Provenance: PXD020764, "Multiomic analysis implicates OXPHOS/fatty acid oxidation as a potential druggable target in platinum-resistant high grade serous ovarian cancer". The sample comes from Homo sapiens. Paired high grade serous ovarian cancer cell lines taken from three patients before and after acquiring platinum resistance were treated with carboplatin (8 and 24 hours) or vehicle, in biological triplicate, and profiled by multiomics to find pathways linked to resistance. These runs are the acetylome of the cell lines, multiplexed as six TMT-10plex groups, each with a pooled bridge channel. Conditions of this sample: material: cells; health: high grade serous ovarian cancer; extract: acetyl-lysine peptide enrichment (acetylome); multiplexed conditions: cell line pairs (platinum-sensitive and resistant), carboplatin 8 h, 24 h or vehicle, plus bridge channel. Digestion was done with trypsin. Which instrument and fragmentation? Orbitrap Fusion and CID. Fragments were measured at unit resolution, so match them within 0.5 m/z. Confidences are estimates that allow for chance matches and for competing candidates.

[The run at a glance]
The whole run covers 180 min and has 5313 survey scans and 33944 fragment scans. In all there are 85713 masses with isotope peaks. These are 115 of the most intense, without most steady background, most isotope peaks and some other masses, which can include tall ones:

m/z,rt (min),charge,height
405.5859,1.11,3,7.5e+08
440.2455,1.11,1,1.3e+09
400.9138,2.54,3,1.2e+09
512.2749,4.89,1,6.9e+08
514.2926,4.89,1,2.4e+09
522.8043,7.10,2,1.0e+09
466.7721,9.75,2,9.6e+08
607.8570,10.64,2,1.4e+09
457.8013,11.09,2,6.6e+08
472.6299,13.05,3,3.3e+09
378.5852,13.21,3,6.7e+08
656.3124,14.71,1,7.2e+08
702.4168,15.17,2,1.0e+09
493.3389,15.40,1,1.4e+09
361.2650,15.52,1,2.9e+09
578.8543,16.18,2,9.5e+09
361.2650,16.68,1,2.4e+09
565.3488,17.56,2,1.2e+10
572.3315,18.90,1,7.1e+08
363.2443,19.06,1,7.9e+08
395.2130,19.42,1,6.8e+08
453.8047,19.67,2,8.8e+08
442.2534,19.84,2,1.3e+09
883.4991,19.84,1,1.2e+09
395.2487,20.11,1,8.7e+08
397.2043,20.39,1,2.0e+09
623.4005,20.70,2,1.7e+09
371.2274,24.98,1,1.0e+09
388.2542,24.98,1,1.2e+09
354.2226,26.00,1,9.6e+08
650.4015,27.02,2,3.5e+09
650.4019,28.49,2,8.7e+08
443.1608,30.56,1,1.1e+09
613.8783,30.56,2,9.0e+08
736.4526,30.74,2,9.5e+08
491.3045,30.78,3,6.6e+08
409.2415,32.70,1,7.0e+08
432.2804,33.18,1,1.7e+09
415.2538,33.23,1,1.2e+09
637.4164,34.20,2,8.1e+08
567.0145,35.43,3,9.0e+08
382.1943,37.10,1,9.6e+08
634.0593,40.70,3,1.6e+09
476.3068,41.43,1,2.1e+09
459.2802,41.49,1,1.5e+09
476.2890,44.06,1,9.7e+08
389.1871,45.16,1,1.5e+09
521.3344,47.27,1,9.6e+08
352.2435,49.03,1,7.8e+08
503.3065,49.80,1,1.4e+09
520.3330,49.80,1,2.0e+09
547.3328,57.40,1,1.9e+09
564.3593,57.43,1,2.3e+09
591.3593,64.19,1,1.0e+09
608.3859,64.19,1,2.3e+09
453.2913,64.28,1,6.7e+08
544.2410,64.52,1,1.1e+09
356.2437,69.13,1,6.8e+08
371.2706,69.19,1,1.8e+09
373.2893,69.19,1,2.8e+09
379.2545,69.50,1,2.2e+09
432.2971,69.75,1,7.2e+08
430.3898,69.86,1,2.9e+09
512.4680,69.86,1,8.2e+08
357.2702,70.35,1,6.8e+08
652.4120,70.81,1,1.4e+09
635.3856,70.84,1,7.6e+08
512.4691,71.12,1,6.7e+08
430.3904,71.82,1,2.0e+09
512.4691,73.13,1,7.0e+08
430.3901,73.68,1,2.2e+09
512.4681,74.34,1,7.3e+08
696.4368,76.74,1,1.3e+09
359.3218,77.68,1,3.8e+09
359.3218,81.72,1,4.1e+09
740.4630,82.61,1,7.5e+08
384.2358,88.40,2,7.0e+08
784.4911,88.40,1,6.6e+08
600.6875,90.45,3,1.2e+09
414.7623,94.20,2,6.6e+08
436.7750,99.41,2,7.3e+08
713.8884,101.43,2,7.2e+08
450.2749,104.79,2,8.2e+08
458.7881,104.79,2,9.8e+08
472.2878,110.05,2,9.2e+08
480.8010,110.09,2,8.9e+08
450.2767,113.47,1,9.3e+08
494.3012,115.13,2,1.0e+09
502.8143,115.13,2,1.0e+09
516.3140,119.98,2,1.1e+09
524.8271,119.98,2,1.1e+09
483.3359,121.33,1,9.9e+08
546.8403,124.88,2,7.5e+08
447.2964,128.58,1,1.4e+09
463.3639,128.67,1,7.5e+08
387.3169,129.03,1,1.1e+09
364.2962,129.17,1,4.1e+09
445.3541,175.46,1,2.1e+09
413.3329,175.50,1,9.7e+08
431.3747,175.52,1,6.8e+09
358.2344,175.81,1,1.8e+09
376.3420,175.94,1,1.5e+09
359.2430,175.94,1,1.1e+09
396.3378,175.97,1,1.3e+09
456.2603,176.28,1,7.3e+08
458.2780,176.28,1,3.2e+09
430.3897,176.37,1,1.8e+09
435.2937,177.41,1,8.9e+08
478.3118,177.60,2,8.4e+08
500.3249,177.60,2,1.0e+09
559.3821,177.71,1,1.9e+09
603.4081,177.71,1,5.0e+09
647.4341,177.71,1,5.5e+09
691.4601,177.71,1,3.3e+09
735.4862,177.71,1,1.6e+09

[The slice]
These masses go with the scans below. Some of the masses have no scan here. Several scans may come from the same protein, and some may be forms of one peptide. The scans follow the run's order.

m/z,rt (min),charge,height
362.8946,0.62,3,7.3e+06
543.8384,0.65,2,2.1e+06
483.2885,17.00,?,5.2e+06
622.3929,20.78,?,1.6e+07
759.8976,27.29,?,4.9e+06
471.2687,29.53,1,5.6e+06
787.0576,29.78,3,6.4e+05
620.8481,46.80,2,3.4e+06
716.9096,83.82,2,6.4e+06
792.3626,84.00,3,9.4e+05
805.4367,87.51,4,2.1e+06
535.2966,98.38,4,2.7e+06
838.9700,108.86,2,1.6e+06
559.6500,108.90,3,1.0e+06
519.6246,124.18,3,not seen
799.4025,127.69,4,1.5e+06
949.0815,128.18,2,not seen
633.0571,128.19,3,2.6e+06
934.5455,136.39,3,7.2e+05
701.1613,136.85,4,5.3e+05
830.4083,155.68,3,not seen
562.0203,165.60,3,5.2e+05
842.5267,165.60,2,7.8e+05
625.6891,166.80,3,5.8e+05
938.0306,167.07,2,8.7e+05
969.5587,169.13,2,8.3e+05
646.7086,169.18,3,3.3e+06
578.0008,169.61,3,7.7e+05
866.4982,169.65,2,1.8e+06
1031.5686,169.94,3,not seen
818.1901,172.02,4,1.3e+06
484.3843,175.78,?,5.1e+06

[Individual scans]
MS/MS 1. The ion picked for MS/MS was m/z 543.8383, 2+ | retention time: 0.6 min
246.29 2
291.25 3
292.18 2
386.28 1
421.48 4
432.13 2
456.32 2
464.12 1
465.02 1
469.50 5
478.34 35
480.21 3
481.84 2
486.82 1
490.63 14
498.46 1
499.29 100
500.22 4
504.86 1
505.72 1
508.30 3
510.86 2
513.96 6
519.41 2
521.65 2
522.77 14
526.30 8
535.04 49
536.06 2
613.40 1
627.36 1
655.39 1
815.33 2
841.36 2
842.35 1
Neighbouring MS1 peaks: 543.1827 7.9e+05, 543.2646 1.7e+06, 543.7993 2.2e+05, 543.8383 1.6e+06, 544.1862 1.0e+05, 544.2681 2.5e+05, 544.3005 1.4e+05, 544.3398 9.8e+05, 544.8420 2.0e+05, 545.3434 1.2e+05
Identified fragments:
b2 499.29
b2+i 500.22
p-H2O^2 535.04
b5 841.36
b5+i 842.35
Proposed sequence: [TMT6plex]-RLRGEAR [85%]

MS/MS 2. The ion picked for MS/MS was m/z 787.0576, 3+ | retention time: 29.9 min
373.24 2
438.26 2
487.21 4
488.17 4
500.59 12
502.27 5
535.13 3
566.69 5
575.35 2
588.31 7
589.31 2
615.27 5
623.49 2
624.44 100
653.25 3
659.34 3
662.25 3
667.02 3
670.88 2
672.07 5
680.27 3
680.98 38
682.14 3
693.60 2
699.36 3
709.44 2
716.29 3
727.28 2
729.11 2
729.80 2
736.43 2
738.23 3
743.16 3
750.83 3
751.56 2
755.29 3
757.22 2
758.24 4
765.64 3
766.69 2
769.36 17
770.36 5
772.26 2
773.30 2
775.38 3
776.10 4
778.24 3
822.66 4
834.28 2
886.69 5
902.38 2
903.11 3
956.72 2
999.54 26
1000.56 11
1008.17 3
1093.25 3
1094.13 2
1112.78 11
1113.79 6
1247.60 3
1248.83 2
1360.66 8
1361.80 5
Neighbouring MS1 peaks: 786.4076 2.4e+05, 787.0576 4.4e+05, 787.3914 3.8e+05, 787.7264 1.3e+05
Identified fragments:
y9^2 500.59
b6^2 502.27
b8^2 624.44
b9^2 680.98
y6-NH3 699.36
y6 716.29
y7-H2O 769.36
y8 902.38
y9 999.54
y9+i 1000.56
b16^2 1008.17
b17^2 1093.25
y10 1112.78
y10+i 1113.79
b8 1247.60
b9 1360.66
b9+i 1361.80
Proposed sequence: [TMT6plex]-RTEEEEEDLPDAQTAAK[Acetyl]R [99%]

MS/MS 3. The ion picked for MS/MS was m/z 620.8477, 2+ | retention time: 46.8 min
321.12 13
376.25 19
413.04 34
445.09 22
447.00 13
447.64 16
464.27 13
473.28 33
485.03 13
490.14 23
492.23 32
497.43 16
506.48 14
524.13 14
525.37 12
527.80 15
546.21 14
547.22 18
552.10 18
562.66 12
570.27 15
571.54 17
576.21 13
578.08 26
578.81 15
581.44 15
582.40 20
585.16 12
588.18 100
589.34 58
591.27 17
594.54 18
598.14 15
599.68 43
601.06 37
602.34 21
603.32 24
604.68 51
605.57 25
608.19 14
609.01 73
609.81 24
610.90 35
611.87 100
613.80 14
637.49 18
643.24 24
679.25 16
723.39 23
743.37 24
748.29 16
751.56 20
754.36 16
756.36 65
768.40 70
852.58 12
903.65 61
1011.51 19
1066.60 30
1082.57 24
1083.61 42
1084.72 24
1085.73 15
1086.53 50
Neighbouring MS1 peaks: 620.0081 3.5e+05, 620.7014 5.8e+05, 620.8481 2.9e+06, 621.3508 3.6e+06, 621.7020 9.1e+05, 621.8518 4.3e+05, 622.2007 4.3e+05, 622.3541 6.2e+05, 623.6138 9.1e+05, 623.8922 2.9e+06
Identified fragments:
y2-NH3 321.12
b2 473.28
y4 598.14
p-H2O^2 611.87
b3 643.24
b4 756.36
y5 768.40
b5 903.65
b6 1066.60
Proposed sequence: [TMT6plex]-NEK[Acetyl]LFYR [95%]

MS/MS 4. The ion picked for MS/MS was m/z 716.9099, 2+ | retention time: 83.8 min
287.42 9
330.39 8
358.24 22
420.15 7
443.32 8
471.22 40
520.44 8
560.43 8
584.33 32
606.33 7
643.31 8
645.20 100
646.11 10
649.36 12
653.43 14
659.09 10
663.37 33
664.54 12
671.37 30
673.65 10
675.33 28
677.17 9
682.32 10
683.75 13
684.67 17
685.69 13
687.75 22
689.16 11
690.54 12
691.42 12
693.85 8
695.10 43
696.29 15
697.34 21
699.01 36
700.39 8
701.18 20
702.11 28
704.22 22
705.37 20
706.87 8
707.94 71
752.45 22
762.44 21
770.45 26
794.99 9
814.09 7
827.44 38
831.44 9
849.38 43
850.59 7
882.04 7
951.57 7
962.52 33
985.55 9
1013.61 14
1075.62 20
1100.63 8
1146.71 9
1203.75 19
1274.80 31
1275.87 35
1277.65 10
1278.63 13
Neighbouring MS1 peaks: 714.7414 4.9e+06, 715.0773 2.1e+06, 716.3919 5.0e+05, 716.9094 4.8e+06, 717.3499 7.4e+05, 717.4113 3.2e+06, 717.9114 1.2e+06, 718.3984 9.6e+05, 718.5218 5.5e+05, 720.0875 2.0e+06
Identified fragments:
a2 330.39
b2 358.24
y4 420.15
a3 443.32
b3 471.22
b4 584.33
y5 606.33
a5 643.31
b5-H2O 653.43
y6 663.37
y6+i 664.54
b5 671.37
p-H2O^2 707.94
b6-H2O 752.45
y7 762.44
b6 770.45
b7 827.44
y8-H2O 831.44
y8 849.38
y9 962.52
b8 1013.61
y10 1075.62
b9 1100.63
y11 1146.71
Proposed sequence: [TMT6plex]-GALLSVGWSTGR [99%]

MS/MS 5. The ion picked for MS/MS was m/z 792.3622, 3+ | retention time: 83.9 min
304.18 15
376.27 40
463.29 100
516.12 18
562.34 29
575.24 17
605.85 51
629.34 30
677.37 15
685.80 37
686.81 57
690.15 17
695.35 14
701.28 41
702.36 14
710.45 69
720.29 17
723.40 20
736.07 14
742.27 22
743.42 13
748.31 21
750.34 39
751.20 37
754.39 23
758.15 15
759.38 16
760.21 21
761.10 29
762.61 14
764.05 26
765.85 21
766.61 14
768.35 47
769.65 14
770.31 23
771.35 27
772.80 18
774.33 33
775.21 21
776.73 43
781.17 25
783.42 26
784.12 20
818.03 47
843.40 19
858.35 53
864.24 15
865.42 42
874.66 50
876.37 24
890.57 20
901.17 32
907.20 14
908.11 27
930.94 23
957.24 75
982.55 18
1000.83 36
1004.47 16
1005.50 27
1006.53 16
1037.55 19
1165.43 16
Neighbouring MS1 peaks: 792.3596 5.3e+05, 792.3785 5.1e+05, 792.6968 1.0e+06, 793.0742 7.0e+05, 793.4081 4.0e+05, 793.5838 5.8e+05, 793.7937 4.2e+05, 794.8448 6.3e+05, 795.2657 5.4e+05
Identified fragments:
y1 376.27
y2 463.29
y3 562.34
b4 575.24
y8^2 605.85
y9^2 685.80
b5 690.15
y10^2 750.34
b6-H2O 759.38
b6-NH3 760.21
b7-H2O 858.35
b7 876.37
y13^2 901.17
b14^2 907.20
b15^2 957.24
y14^2 982.55
b16^2 1000.83
b8 1005.50
b8+i 1006.53
b9 1165.43
Proposed sequence: [Acetyl]-AK[Acetyl]QYDSVEC[Carbamidomethyl]PFC[Carbamidomethyl]DEVSK[TMT6plex] [99%]

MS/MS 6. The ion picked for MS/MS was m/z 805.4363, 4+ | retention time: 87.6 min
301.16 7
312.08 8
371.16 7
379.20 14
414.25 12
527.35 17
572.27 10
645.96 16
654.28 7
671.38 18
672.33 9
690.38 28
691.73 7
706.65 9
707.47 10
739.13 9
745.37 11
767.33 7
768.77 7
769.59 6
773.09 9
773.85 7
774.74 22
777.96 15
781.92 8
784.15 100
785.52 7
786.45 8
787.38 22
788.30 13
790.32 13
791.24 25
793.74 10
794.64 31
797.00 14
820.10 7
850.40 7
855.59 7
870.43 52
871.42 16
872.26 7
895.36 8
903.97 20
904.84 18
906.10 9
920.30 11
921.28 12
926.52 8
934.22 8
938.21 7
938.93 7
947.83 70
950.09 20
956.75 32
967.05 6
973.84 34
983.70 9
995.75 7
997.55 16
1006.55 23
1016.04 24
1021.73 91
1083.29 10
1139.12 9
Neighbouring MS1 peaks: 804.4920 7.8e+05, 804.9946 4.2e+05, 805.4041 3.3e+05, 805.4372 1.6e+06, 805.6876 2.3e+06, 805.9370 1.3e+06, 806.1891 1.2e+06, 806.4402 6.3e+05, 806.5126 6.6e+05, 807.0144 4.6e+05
Identified fragments:
b1 301.16
y3 379.20
b4 572.27
b5 671.38
b5+i 672.33
b21^3 or b6 784.15
y15^2 791.24
b14^2 820.10
y24^3 850.40
y8 870.43
y8+i 871.42
y17^2 903.97
b16^2 906.10
b8 926.52
b26^3 or b17-H2O^2 947.83
y27^3 950.09
b17^2 956.75
y28^3 973.84
b9 983.70
Proposed sequence: [TMT6plex]-AASIVLAAGWSRPETATPPSRPPPAEGFR [99%]

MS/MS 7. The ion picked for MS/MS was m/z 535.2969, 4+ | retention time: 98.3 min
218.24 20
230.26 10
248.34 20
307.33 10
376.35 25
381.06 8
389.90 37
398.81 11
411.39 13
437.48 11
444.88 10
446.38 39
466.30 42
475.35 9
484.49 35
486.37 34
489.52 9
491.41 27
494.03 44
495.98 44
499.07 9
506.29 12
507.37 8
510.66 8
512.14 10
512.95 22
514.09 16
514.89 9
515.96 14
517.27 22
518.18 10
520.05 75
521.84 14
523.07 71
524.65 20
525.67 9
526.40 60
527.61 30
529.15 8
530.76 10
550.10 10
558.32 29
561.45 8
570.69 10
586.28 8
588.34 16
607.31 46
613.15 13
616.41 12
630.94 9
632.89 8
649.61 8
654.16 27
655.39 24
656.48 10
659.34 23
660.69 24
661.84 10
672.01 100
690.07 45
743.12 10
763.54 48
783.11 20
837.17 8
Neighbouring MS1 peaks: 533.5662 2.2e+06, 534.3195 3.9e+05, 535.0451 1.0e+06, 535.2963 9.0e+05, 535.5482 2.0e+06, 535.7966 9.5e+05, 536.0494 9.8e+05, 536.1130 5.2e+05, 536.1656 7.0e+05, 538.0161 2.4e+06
Identified fragments: -
Proposed sequence: unassigned

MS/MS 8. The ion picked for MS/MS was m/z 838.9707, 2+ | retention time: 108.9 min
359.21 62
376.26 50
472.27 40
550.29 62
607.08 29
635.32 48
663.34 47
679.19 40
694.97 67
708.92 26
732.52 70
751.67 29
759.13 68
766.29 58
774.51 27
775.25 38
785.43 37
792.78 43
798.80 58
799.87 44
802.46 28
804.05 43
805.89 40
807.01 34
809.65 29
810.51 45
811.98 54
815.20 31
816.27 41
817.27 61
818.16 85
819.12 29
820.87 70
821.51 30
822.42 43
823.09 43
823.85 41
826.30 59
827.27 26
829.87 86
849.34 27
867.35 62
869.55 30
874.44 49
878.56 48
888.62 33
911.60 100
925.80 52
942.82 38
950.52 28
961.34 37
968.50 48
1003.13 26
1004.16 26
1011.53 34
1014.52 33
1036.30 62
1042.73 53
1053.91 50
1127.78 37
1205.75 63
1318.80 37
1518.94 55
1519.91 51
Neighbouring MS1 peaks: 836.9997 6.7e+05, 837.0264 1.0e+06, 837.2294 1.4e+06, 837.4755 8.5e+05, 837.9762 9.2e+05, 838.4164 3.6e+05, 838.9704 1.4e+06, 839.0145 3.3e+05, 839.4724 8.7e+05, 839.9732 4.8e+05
Identified fragments:
b1 359.21
y1 376.26
b2 472.27
y3 550.29
b3 635.32
y4 663.34
b4 766.29
y5 810.51
p-H2O^2 829.87
b5-H2O 849.34
b5 867.35
y6 911.60
b6 1014.52
y7 1042.73
b7 1127.78
y8 1205.75
y9 1318.80
Proposed sequence: [TMT6plex]-EIYMTFLSSK[TMT6plex] [99%]

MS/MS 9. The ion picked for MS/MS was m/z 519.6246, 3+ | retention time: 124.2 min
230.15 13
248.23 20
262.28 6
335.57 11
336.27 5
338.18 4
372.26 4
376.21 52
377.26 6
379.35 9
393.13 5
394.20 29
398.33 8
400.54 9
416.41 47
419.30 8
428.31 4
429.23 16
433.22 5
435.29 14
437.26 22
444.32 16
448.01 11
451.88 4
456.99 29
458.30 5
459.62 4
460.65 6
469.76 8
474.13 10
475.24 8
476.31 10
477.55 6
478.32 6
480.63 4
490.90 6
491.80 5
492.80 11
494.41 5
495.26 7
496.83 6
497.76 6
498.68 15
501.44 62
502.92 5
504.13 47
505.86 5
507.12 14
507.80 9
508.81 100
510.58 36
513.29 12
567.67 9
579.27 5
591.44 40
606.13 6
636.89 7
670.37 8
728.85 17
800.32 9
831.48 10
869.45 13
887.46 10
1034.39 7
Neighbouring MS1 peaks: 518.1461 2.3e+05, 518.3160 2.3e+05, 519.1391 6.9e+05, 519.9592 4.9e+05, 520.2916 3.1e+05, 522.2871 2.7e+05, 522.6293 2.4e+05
Identified fragments:
y2^2 262.28
y1 376.21
y4^2 379.35
b5-H2O^2 435.29
b5^2 444.32
b6-H2O^2 508.81
y3 670.37
b4 800.32
b5-H2O 869.45
b5 887.46
b6 1034.39
Proposed sequence: [TMT6plex]-M[Oxidation]LFYSFFK[TMT6plex] [90%]

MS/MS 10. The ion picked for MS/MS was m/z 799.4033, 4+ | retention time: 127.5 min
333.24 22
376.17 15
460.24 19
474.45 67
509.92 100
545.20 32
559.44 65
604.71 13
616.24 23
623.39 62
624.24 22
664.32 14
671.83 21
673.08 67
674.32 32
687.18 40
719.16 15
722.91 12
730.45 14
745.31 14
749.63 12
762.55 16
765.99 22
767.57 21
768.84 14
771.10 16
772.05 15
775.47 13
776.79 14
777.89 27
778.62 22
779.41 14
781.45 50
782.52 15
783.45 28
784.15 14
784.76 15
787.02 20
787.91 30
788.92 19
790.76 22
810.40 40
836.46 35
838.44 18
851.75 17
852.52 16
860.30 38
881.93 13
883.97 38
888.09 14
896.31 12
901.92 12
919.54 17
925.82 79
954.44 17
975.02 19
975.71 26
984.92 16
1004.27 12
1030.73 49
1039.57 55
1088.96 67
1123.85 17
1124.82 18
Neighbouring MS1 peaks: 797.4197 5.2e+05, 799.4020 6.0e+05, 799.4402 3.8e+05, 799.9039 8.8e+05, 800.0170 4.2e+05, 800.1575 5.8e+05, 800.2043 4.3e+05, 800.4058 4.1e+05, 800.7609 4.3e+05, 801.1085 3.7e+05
Identified fragments:
y3 333.24
b6^2 474.45
b7^2 509.92
y5 545.20
b8^2 559.44
y6 616.24
b9^2 623.39
b4-H2O 664.32
b10^2 673.08
y7 687.18
b5 810.40
b19^3 836.46
y15^2 851.75
b20^3 860.30
b21^3 883.97
y16^2 925.82
y17^2 975.02
b15^2 984.92
y19^2 1088.96
Proposed sequence: [TMT6plex]-GFFTQHAVQVFNSYIQC[Carbamidomethyl]HLAAPDGTR as its M+1 isotope [98%]

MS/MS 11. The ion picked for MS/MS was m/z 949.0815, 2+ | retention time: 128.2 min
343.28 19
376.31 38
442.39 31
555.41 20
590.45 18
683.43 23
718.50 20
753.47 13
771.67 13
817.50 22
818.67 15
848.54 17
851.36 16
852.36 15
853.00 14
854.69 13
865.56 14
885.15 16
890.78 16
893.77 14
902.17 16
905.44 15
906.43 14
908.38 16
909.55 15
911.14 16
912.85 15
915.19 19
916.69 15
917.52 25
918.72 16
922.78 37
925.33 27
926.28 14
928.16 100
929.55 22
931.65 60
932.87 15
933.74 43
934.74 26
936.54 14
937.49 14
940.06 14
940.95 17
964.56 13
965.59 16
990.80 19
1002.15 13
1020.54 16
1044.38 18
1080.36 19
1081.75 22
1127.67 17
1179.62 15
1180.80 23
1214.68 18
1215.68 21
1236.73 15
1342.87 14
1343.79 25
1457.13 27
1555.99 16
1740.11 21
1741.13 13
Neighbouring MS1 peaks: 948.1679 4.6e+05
Identified fragments:
b1 343.28
y1 376.31
b2 442.39
b3 555.41
y3 590.45
b4 683.43
y4 718.50
b5-NH3 753.47
y5 817.50
b6 933.74
b6+i 934.74
p-H2O^2 940.06
y6 964.56
y7 1127.67
b8 1179.62
y8 1214.68
y9 1342.87
Proposed sequence: [TMT6plex]-LVIQSYFVQTLK[TMT6plex] [99%]

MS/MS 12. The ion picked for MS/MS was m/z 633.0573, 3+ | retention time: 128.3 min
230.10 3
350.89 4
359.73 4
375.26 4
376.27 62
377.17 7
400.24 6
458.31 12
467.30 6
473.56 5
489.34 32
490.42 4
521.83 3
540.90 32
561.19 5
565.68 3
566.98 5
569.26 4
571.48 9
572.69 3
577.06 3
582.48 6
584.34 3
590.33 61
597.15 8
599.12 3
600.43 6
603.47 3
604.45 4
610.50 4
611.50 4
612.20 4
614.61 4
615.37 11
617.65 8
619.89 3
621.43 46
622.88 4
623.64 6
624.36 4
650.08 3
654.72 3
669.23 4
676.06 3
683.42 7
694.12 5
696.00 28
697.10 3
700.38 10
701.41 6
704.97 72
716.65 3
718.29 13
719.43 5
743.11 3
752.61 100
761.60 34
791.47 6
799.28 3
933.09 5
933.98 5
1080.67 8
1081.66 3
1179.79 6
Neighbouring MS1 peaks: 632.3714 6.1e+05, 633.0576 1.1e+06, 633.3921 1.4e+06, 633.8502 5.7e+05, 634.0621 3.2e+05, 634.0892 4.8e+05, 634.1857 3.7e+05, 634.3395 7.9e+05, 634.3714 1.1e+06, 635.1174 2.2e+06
The same neutral mass as scan 11, in a different charge state and at about the same time. Recurring here: that scan's b4, b8, y1 and y4.
Identified fragments:
y1 376.27
y1+i 377.17
b6-H2O^2 458.31
b6^2 467.30
y2 489.34
y2+i 490.42
b7^2 540.90
y3 or b8^2 590.33
b4 683.42
b10-H2O^2 696.00
y4-H2O 700.38
b10^2 704.97
y4 718.29
y4+i 719.43
b11-H2O^2 or b5-H2O 752.61
b11^2 761.60
b7 1080.67
b7+i 1081.66
b8 1179.79
Proposed sequence: [TMT6plex]-LVIQSYFVQTLK[TMT6plex] [99%]

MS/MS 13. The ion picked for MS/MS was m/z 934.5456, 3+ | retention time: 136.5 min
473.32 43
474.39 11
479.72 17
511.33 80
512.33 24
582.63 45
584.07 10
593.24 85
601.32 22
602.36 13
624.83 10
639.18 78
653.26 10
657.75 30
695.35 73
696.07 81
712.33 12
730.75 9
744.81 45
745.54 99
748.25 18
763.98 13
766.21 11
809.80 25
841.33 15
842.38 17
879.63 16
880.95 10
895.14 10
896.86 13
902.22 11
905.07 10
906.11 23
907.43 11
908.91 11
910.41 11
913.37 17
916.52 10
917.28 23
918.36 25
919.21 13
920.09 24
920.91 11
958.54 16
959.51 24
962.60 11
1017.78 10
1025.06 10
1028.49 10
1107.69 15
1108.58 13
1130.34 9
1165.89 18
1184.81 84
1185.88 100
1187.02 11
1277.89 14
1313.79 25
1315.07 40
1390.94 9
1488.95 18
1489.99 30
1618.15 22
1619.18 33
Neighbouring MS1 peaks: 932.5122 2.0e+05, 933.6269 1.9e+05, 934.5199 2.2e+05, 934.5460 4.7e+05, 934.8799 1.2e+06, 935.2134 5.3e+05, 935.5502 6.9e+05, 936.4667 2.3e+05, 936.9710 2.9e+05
Identified fragments:
y2 473.32
y2+i 474.39
b3 511.33
b3+i 512.33
b8^2 582.63
y4 601.32
b9^2 639.18
y10^2 657.75
b10^2 695.35
b11^2 744.81
y5 748.25
b12^2 809.80
y7 958.54
y9 1184.81
y10 1313.79
b11 1488.95
Proposed sequence: [TMT6plex]-APIPQK[Acetyl]QEILVEPEPLFGAPK[TMT6plex] [99%]

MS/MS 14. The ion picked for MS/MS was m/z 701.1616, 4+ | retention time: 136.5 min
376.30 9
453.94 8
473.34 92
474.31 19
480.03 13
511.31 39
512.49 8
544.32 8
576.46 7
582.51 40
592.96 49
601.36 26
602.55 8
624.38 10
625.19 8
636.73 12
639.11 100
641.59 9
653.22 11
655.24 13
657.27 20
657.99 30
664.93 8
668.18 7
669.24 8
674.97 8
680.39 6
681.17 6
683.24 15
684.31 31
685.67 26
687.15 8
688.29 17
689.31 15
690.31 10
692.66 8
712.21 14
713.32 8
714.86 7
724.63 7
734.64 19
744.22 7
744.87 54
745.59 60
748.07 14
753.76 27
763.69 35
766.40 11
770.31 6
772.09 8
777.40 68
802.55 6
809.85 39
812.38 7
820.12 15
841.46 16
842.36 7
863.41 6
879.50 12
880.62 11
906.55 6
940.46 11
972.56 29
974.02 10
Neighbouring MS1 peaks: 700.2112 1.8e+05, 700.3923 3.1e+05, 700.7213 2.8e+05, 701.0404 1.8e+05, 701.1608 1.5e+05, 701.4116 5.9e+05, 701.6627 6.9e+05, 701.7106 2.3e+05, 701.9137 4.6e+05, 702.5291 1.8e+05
The same neutral mass as scan 13, at another charge and at about the same time. The peaks in common include that scan's b3, b8^2, b9^2, b11^2, b12^2, y2, y4 and y10^2.
Identified fragments:
y1 376.30
b6^2 453.94
y2 473.34
y2+i 474.31
b3 511.31
b3+i 512.49
y3 544.32
b8^2 582.51
y9^2 592.96
y4 601.36
y4+i 602.55
b9^2 639.11
y10^2 657.27
b11^2 744.87
y12^2 763.69
b12^2 809.85
y13^2 820.12
b6 906.55
Proposed sequence: [TMT6plex]-APIPQK[Acetyl]QEILVEPEPLFGAPK[TMT6plex] [99%]

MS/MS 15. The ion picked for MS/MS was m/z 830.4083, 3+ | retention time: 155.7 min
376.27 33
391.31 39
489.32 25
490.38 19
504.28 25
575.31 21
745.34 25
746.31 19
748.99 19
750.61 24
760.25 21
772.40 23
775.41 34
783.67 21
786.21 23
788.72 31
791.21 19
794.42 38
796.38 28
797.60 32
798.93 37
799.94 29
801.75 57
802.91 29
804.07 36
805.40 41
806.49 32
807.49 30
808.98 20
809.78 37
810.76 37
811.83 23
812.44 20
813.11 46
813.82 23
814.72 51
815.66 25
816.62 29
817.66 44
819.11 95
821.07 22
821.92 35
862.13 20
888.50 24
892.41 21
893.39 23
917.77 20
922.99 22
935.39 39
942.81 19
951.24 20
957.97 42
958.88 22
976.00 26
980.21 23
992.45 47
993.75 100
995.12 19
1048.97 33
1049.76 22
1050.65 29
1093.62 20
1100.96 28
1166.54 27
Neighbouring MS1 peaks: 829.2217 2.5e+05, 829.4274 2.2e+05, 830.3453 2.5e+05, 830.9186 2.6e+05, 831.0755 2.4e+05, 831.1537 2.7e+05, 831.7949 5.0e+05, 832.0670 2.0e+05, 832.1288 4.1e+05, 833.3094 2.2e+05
Identified fragments:
y3 391.31
y4 504.28
y5 575.31
y6 745.34
y13^2 813.11
y7 892.41
b13^2 957.97
b14^2 993.75
b7 1093.62
b16^2 1100.96
Proposed sequence: [TMT6plex]-TQQYDDLIDEFM[Oxidation]K[Acetyl]AITDR [99%]

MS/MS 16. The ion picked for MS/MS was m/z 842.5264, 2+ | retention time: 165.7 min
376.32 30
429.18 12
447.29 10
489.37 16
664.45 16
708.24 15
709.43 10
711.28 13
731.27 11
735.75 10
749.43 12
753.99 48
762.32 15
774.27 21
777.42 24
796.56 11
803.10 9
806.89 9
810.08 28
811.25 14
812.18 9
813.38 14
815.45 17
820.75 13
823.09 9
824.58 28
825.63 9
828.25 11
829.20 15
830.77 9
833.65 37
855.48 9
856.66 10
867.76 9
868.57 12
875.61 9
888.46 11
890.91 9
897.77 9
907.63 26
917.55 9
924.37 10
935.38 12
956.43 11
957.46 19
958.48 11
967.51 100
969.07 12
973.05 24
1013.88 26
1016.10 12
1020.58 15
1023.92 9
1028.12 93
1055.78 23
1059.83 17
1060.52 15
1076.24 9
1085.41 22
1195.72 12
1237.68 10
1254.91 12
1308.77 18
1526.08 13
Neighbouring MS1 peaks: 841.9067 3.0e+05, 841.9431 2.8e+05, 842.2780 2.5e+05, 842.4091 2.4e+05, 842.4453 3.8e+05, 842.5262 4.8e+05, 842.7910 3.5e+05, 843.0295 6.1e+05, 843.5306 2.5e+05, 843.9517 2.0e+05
Identified fragments:
y1 376.32
y2 or a3 489.37
b4 664.45
y4 749.43
b5 777.42
p-H2O^2 833.65
y6 907.63
b7-H2O 917.55
y7 1020.58
b9 1195.72
y9 1254.91
b10 1308.77
Proposed sequence: [TMT6plex]-SLSFLGTFILK[TMT6plex] [99%]

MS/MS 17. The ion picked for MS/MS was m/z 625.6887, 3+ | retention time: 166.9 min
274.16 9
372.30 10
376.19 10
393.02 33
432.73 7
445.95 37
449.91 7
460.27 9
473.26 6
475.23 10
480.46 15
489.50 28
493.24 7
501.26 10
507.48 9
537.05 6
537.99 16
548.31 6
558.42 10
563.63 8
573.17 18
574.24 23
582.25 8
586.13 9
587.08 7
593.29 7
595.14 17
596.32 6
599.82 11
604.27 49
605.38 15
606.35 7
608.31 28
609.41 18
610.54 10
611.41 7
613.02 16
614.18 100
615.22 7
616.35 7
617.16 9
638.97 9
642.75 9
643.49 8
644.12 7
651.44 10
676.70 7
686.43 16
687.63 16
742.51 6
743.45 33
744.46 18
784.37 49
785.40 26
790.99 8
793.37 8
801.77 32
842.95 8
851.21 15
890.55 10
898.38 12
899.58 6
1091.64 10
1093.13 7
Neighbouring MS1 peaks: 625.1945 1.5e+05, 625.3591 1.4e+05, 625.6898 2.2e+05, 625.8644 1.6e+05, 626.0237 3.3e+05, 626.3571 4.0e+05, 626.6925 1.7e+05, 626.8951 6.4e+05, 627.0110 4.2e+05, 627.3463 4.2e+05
Identified fragments:
y2 274.16
y6^2 393.02
b6^2 445.95
y7^2 449.91
y3 460.27
b7-H2O^2 480.46
b7^2 489.50
y8^2 493.24
b3 573.17
y4 574.24
y10^2 or b9^2 595.14
b10^2 651.44
b4 686.43
b5 743.45
b5+i 744.46
y6 784.37
y6+i 785.40
b12^2 801.77
b13^2 851.21
b6 890.55
y7 898.38
b8 1091.64
Proposed sequence: [TMT6plex]-MIVLGFSNPINWVR [99%]

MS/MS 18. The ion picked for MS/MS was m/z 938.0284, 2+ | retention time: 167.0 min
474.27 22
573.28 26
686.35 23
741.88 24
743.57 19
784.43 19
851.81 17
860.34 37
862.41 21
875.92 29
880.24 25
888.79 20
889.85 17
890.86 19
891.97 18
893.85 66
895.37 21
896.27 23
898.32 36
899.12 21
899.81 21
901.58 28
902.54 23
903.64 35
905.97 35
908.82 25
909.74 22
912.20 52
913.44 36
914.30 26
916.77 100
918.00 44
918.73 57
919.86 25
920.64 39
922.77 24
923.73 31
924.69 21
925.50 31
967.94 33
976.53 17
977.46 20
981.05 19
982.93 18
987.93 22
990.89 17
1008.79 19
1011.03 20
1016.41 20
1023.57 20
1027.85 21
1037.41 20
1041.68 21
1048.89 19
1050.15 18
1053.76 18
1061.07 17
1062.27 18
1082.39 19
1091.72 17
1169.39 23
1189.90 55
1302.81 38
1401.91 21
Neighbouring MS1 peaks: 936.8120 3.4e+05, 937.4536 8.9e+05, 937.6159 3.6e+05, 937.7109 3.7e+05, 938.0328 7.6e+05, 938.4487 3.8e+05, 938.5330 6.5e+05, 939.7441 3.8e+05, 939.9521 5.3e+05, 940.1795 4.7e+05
The same neutral mass as scan 17, in a different charge state and at about the same time. Shared peaks include scan 17's b3, b4, b5, b8, y6 and y7.
Identified fragments:
b2 474.27
b3 573.28
b4 686.35
b5 743.57
y6 784.43
a6 862.41
y7 898.32
b7 977.46
b8 1091.72
y10 1189.90
y11 1302.81
y12 1401.91
Proposed sequence: [TMT6plex]-MIVLGFSNPINWVR [99%]

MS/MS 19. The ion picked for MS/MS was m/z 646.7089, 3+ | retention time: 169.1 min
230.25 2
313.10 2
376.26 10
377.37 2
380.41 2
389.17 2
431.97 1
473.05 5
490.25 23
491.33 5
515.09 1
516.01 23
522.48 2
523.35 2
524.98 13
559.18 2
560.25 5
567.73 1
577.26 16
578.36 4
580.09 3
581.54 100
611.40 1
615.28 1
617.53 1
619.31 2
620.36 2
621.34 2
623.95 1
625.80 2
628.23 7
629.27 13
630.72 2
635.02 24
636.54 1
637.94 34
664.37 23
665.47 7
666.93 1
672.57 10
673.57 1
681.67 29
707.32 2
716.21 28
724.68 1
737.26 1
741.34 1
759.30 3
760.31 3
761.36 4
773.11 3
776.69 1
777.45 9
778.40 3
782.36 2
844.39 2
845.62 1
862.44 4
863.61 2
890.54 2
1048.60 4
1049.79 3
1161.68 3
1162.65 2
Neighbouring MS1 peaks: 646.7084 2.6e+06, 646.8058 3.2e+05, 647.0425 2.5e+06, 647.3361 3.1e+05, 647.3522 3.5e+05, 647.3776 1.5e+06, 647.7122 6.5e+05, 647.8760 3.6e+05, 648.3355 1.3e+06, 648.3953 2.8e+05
Identified fragments:
y1 376.26
y1+i 377.37
y5^2 389.17
y2 490.25
y2+i 491.33
b7-H2O^2 516.01
b7^2 524.98
b3 or y3 577.26
b8^2 581.54
b9-H2O^2 or b9-NH3^2 629.27
b9^2 637.94
y4 664.37
y4+i 665.47
b10-H2O^2 or y10-H2O^2 672.57
y10^2 or b10^2 681.67
y5-NH3 760.31
b5 761.36
y5 777.45
y5+i 778.40
b6-H2O 844.39
b6 862.44
b6+i 863.61
y6 890.54
b7 1048.60
b7+i 1049.79
b8 1161.68
b8+i 1162.65
Proposed sequence: [TMT6plex]-FEAALTWILSSNK[TMT6plex] [99%]

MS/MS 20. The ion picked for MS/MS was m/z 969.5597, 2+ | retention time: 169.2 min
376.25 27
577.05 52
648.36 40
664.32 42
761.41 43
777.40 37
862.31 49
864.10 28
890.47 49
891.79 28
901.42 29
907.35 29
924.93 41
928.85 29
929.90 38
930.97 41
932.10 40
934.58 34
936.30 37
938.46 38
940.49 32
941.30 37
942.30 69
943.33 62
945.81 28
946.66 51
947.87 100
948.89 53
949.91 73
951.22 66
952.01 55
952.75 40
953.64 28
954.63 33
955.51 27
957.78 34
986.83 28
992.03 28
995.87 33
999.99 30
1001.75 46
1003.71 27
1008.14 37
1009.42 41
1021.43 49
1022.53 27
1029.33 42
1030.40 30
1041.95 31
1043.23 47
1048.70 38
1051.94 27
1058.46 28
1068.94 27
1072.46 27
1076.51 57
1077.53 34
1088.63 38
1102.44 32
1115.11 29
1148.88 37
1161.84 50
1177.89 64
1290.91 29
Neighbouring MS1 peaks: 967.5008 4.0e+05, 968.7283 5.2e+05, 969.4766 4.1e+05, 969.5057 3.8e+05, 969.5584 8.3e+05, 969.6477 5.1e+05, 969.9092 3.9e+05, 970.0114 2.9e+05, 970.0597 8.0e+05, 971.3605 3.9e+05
Same neutral mass as scan 19, at another charge and at about the same time. Shared peaks include that scan's b5, b6, y1, y4, y5 and y6.
Identified fragments:
y1 376.25
b3 or y3 577.05
b4 648.36
y4 664.32
b5 761.41
y5 777.40
b6 862.31
y6 890.47
y7-H2O 1058.46
y7 1076.51
y7+i 1077.53
y9 1290.91
Proposed sequence: [TMT6plex]-FEAALTWILSSNK[TMT6plex] [99%]

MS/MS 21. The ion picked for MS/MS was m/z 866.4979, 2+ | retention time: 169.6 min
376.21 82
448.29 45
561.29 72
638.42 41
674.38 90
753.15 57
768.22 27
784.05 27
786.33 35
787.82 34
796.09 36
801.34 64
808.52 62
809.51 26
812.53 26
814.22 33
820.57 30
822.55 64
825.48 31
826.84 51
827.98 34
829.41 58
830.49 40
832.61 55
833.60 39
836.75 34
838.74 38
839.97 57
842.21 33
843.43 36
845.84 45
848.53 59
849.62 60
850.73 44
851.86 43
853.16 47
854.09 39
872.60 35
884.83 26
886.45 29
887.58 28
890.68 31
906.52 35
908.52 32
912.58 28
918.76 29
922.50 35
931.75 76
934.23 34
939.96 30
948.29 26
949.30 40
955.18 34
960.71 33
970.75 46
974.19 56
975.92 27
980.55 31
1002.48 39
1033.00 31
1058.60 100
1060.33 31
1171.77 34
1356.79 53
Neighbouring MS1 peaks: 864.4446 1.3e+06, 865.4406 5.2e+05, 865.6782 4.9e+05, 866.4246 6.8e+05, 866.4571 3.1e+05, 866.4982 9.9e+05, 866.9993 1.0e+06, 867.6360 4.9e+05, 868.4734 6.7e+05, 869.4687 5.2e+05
Identified fragments:
y1 376.21
b2 448.29
b3 561.29
y3 638.42
b4 674.38
y4 801.34
y5 872.60
b6 931.75
y6 1058.60
y7 1171.77
b9 1356.79
Proposed sequence: [TMT6plex]-AFLIWAYFDK[TMT6plex] [99%]

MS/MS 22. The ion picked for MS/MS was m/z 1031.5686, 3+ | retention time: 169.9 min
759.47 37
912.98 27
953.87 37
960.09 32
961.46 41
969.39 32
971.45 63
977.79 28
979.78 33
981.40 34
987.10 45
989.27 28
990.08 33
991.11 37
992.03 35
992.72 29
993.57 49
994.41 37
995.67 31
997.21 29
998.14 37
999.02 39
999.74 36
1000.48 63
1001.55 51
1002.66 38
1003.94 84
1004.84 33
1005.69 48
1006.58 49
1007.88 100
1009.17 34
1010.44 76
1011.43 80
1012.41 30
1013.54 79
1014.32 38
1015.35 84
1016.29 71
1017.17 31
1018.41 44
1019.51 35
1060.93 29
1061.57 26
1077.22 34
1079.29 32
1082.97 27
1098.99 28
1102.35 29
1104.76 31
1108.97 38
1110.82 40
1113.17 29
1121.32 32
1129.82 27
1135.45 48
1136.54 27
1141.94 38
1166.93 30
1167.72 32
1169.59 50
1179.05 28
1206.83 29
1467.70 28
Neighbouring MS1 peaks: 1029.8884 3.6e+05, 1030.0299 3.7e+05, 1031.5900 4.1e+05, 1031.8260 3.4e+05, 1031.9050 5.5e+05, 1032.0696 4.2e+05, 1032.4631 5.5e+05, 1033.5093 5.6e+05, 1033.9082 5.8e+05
Identified fragments: -
Proposed sequence: none found

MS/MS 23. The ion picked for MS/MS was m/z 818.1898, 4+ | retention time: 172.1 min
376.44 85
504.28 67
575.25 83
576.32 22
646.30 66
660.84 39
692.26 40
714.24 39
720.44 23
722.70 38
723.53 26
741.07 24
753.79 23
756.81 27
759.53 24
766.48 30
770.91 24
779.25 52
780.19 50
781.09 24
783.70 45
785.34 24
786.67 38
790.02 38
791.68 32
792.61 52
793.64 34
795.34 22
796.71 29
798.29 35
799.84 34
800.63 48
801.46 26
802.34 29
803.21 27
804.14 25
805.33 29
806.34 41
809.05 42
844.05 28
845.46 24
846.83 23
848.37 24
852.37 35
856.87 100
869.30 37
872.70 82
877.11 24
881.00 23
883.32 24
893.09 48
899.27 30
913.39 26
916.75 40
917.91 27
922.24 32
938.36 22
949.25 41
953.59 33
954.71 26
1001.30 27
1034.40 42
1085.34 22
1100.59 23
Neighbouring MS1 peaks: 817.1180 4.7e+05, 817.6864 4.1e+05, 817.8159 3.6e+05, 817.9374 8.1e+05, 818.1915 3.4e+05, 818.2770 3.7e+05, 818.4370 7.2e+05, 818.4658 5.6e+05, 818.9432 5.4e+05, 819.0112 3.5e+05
Identified fragments:
y1 376.44
y2 504.28
y3 575.25
y3+i 576.32
y4 646.30
b3 692.26
y5 759.53
y15^2 792.61
b4 852.37
y16^2 856.87
y6 872.70
y17^2 or b13-H2O^2 913.39
b13^2 922.24
b5 953.59
y20^2 1085.34
b6 1100.59
Proposed sequence: [TMT6plex]-EK[Acetyl]YC[Carbamidomethyl]TFNDDIQGTAAVALAGLLAAQK[TMT6plex] as its M+1 isotope [98%]

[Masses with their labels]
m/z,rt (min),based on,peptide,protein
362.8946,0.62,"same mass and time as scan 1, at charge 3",[TMT6plex]-RLRGEAR,LEMD2
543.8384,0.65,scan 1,[TMT6plex]-RLRGEAR,LEMD2
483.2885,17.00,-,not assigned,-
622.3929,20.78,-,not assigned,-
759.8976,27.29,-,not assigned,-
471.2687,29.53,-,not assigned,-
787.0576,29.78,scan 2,[TMT6plex]-RTEEEEEDLPDAQTAAK[Acetyl]R,RGS10
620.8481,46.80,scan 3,[TMT6plex]-NEK[Acetyl]LFYR,ME2 (or a close relative)
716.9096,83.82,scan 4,[TMT6plex]-GALLSVGWSTGR,AAAS
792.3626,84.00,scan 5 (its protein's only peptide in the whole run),[Acetyl]-AK[Acetyl]QYDSVEC[Carbamidomethyl]PFC[Carbamidomethyl]DEVSK[TMT6plex],CDK9 (rests on one peptide)
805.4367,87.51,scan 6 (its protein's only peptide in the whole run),[TMT6plex]-AASIVLAAGWSRPETATPPSRPPPAEGFR,NUDT19 (rests on one peptide)
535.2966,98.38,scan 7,not assigned,-
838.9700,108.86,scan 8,[TMT6plex]-EIYMTFLSSK[TMT6plex],RGS10
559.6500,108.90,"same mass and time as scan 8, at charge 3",[TMT6plex]-EIYMTFLSSK[TMT6plex],RGS10
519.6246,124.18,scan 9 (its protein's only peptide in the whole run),[TMT6plex]-M[Oxidation]LFYSFFK[TMT6plex],LSM2 (rests on one peptide)
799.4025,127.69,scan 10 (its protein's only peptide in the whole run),[TMT6plex]-GFFTQHAVQVFNSYIQC[Carbamidomethyl]HLAAPDGTR as its M+1 isotope,XPO4 (rests on one peptide)
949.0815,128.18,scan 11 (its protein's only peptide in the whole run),[TMT6plex]-LVIQSYFVQTLK[TMT6plex],IFT25 (rests on one peptide)
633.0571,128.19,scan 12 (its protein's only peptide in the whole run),[TMT6plex]-LVIQSYFVQTLK[TMT6plex],IFT25 (rests on one peptide)
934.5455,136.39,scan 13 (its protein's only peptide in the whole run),[TMT6plex]-APIPQK[Acetyl]QEILVEPEPLFGAPK[TMT6plex],UBXN7 (rests on one peptide)
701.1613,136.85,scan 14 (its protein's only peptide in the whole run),[TMT6plex]-APIPQK[Acetyl]QEILVEPEPLFGAPK[TMT6plex],UBXN7 (rests on one peptide)
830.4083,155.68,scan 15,[TMT6plex]-TQQYDDLIDEFM[Oxidation]K[Acetyl]AITDR,ME2
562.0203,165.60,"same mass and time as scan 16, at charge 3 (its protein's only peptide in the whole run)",[TMT6plex]-SLSFLGTFILK[TMT6plex],DPAGT1 (rests on one peptide)
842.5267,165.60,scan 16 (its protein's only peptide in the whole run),[TMT6plex]-SLSFLGTFILK[TMT6plex],DPAGT1 (rests on one peptide)
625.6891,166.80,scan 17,[TMT6plex]-MIVLGFSNPINWVR,MAIP1
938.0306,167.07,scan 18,[TMT6plex]-MIVLGFSNPINWVR,MAIP1
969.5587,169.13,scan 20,[TMT6plex]-FEAALTWILSSNK[TMT6plex],LEMD2
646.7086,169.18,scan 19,[TMT6plex]-FEAALTWILSSNK[TMT6plex],LEMD2
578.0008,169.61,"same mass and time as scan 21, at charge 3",[TMT6plex]-AFLIWAYFDK[TMT6plex],MAIP1
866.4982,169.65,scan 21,[TMT6plex]-AFLIWAYFDK[TMT6plex],MAIP1
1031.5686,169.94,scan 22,not assigned,-
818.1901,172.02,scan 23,[TMT6plex]-EK[Acetyl]YC[Carbamidomethyl]TFNDDIQGTAAVALAGLLAAQK[TMT6plex] as its M+1 isotope,ME2
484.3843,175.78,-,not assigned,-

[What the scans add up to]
- Scans 1, 19 and 20: 2 peptides of LEM domain-containing protein 2 (LEMD2, Q8NC56). These scans cover residues 37-43 and 320-332 of its 503 residues.
- Scans 2 and 8: 2 peptides of Regulator of G-protein signaling 10 (RGS10, O43665). These scans cover residues 92-101 and 157-174 of its 181 residues.
- Scans 3, 15 and 23: 3 peptides of NAD-dependent malic enzyme, mitochondrial (ME2, P23368). These scans cover residues 92-98, 228-245 and 271-296 of its 584 residues. 1 of the peptides could also come from a close relative.
- Scans 17, 18 and 21: 2 peptides of m-AAA protease-interacting protein 1, mitochondrial (MAIP1, Q8WWC4). These scans cover residues 110-123 and 128-137 of its 291 residues.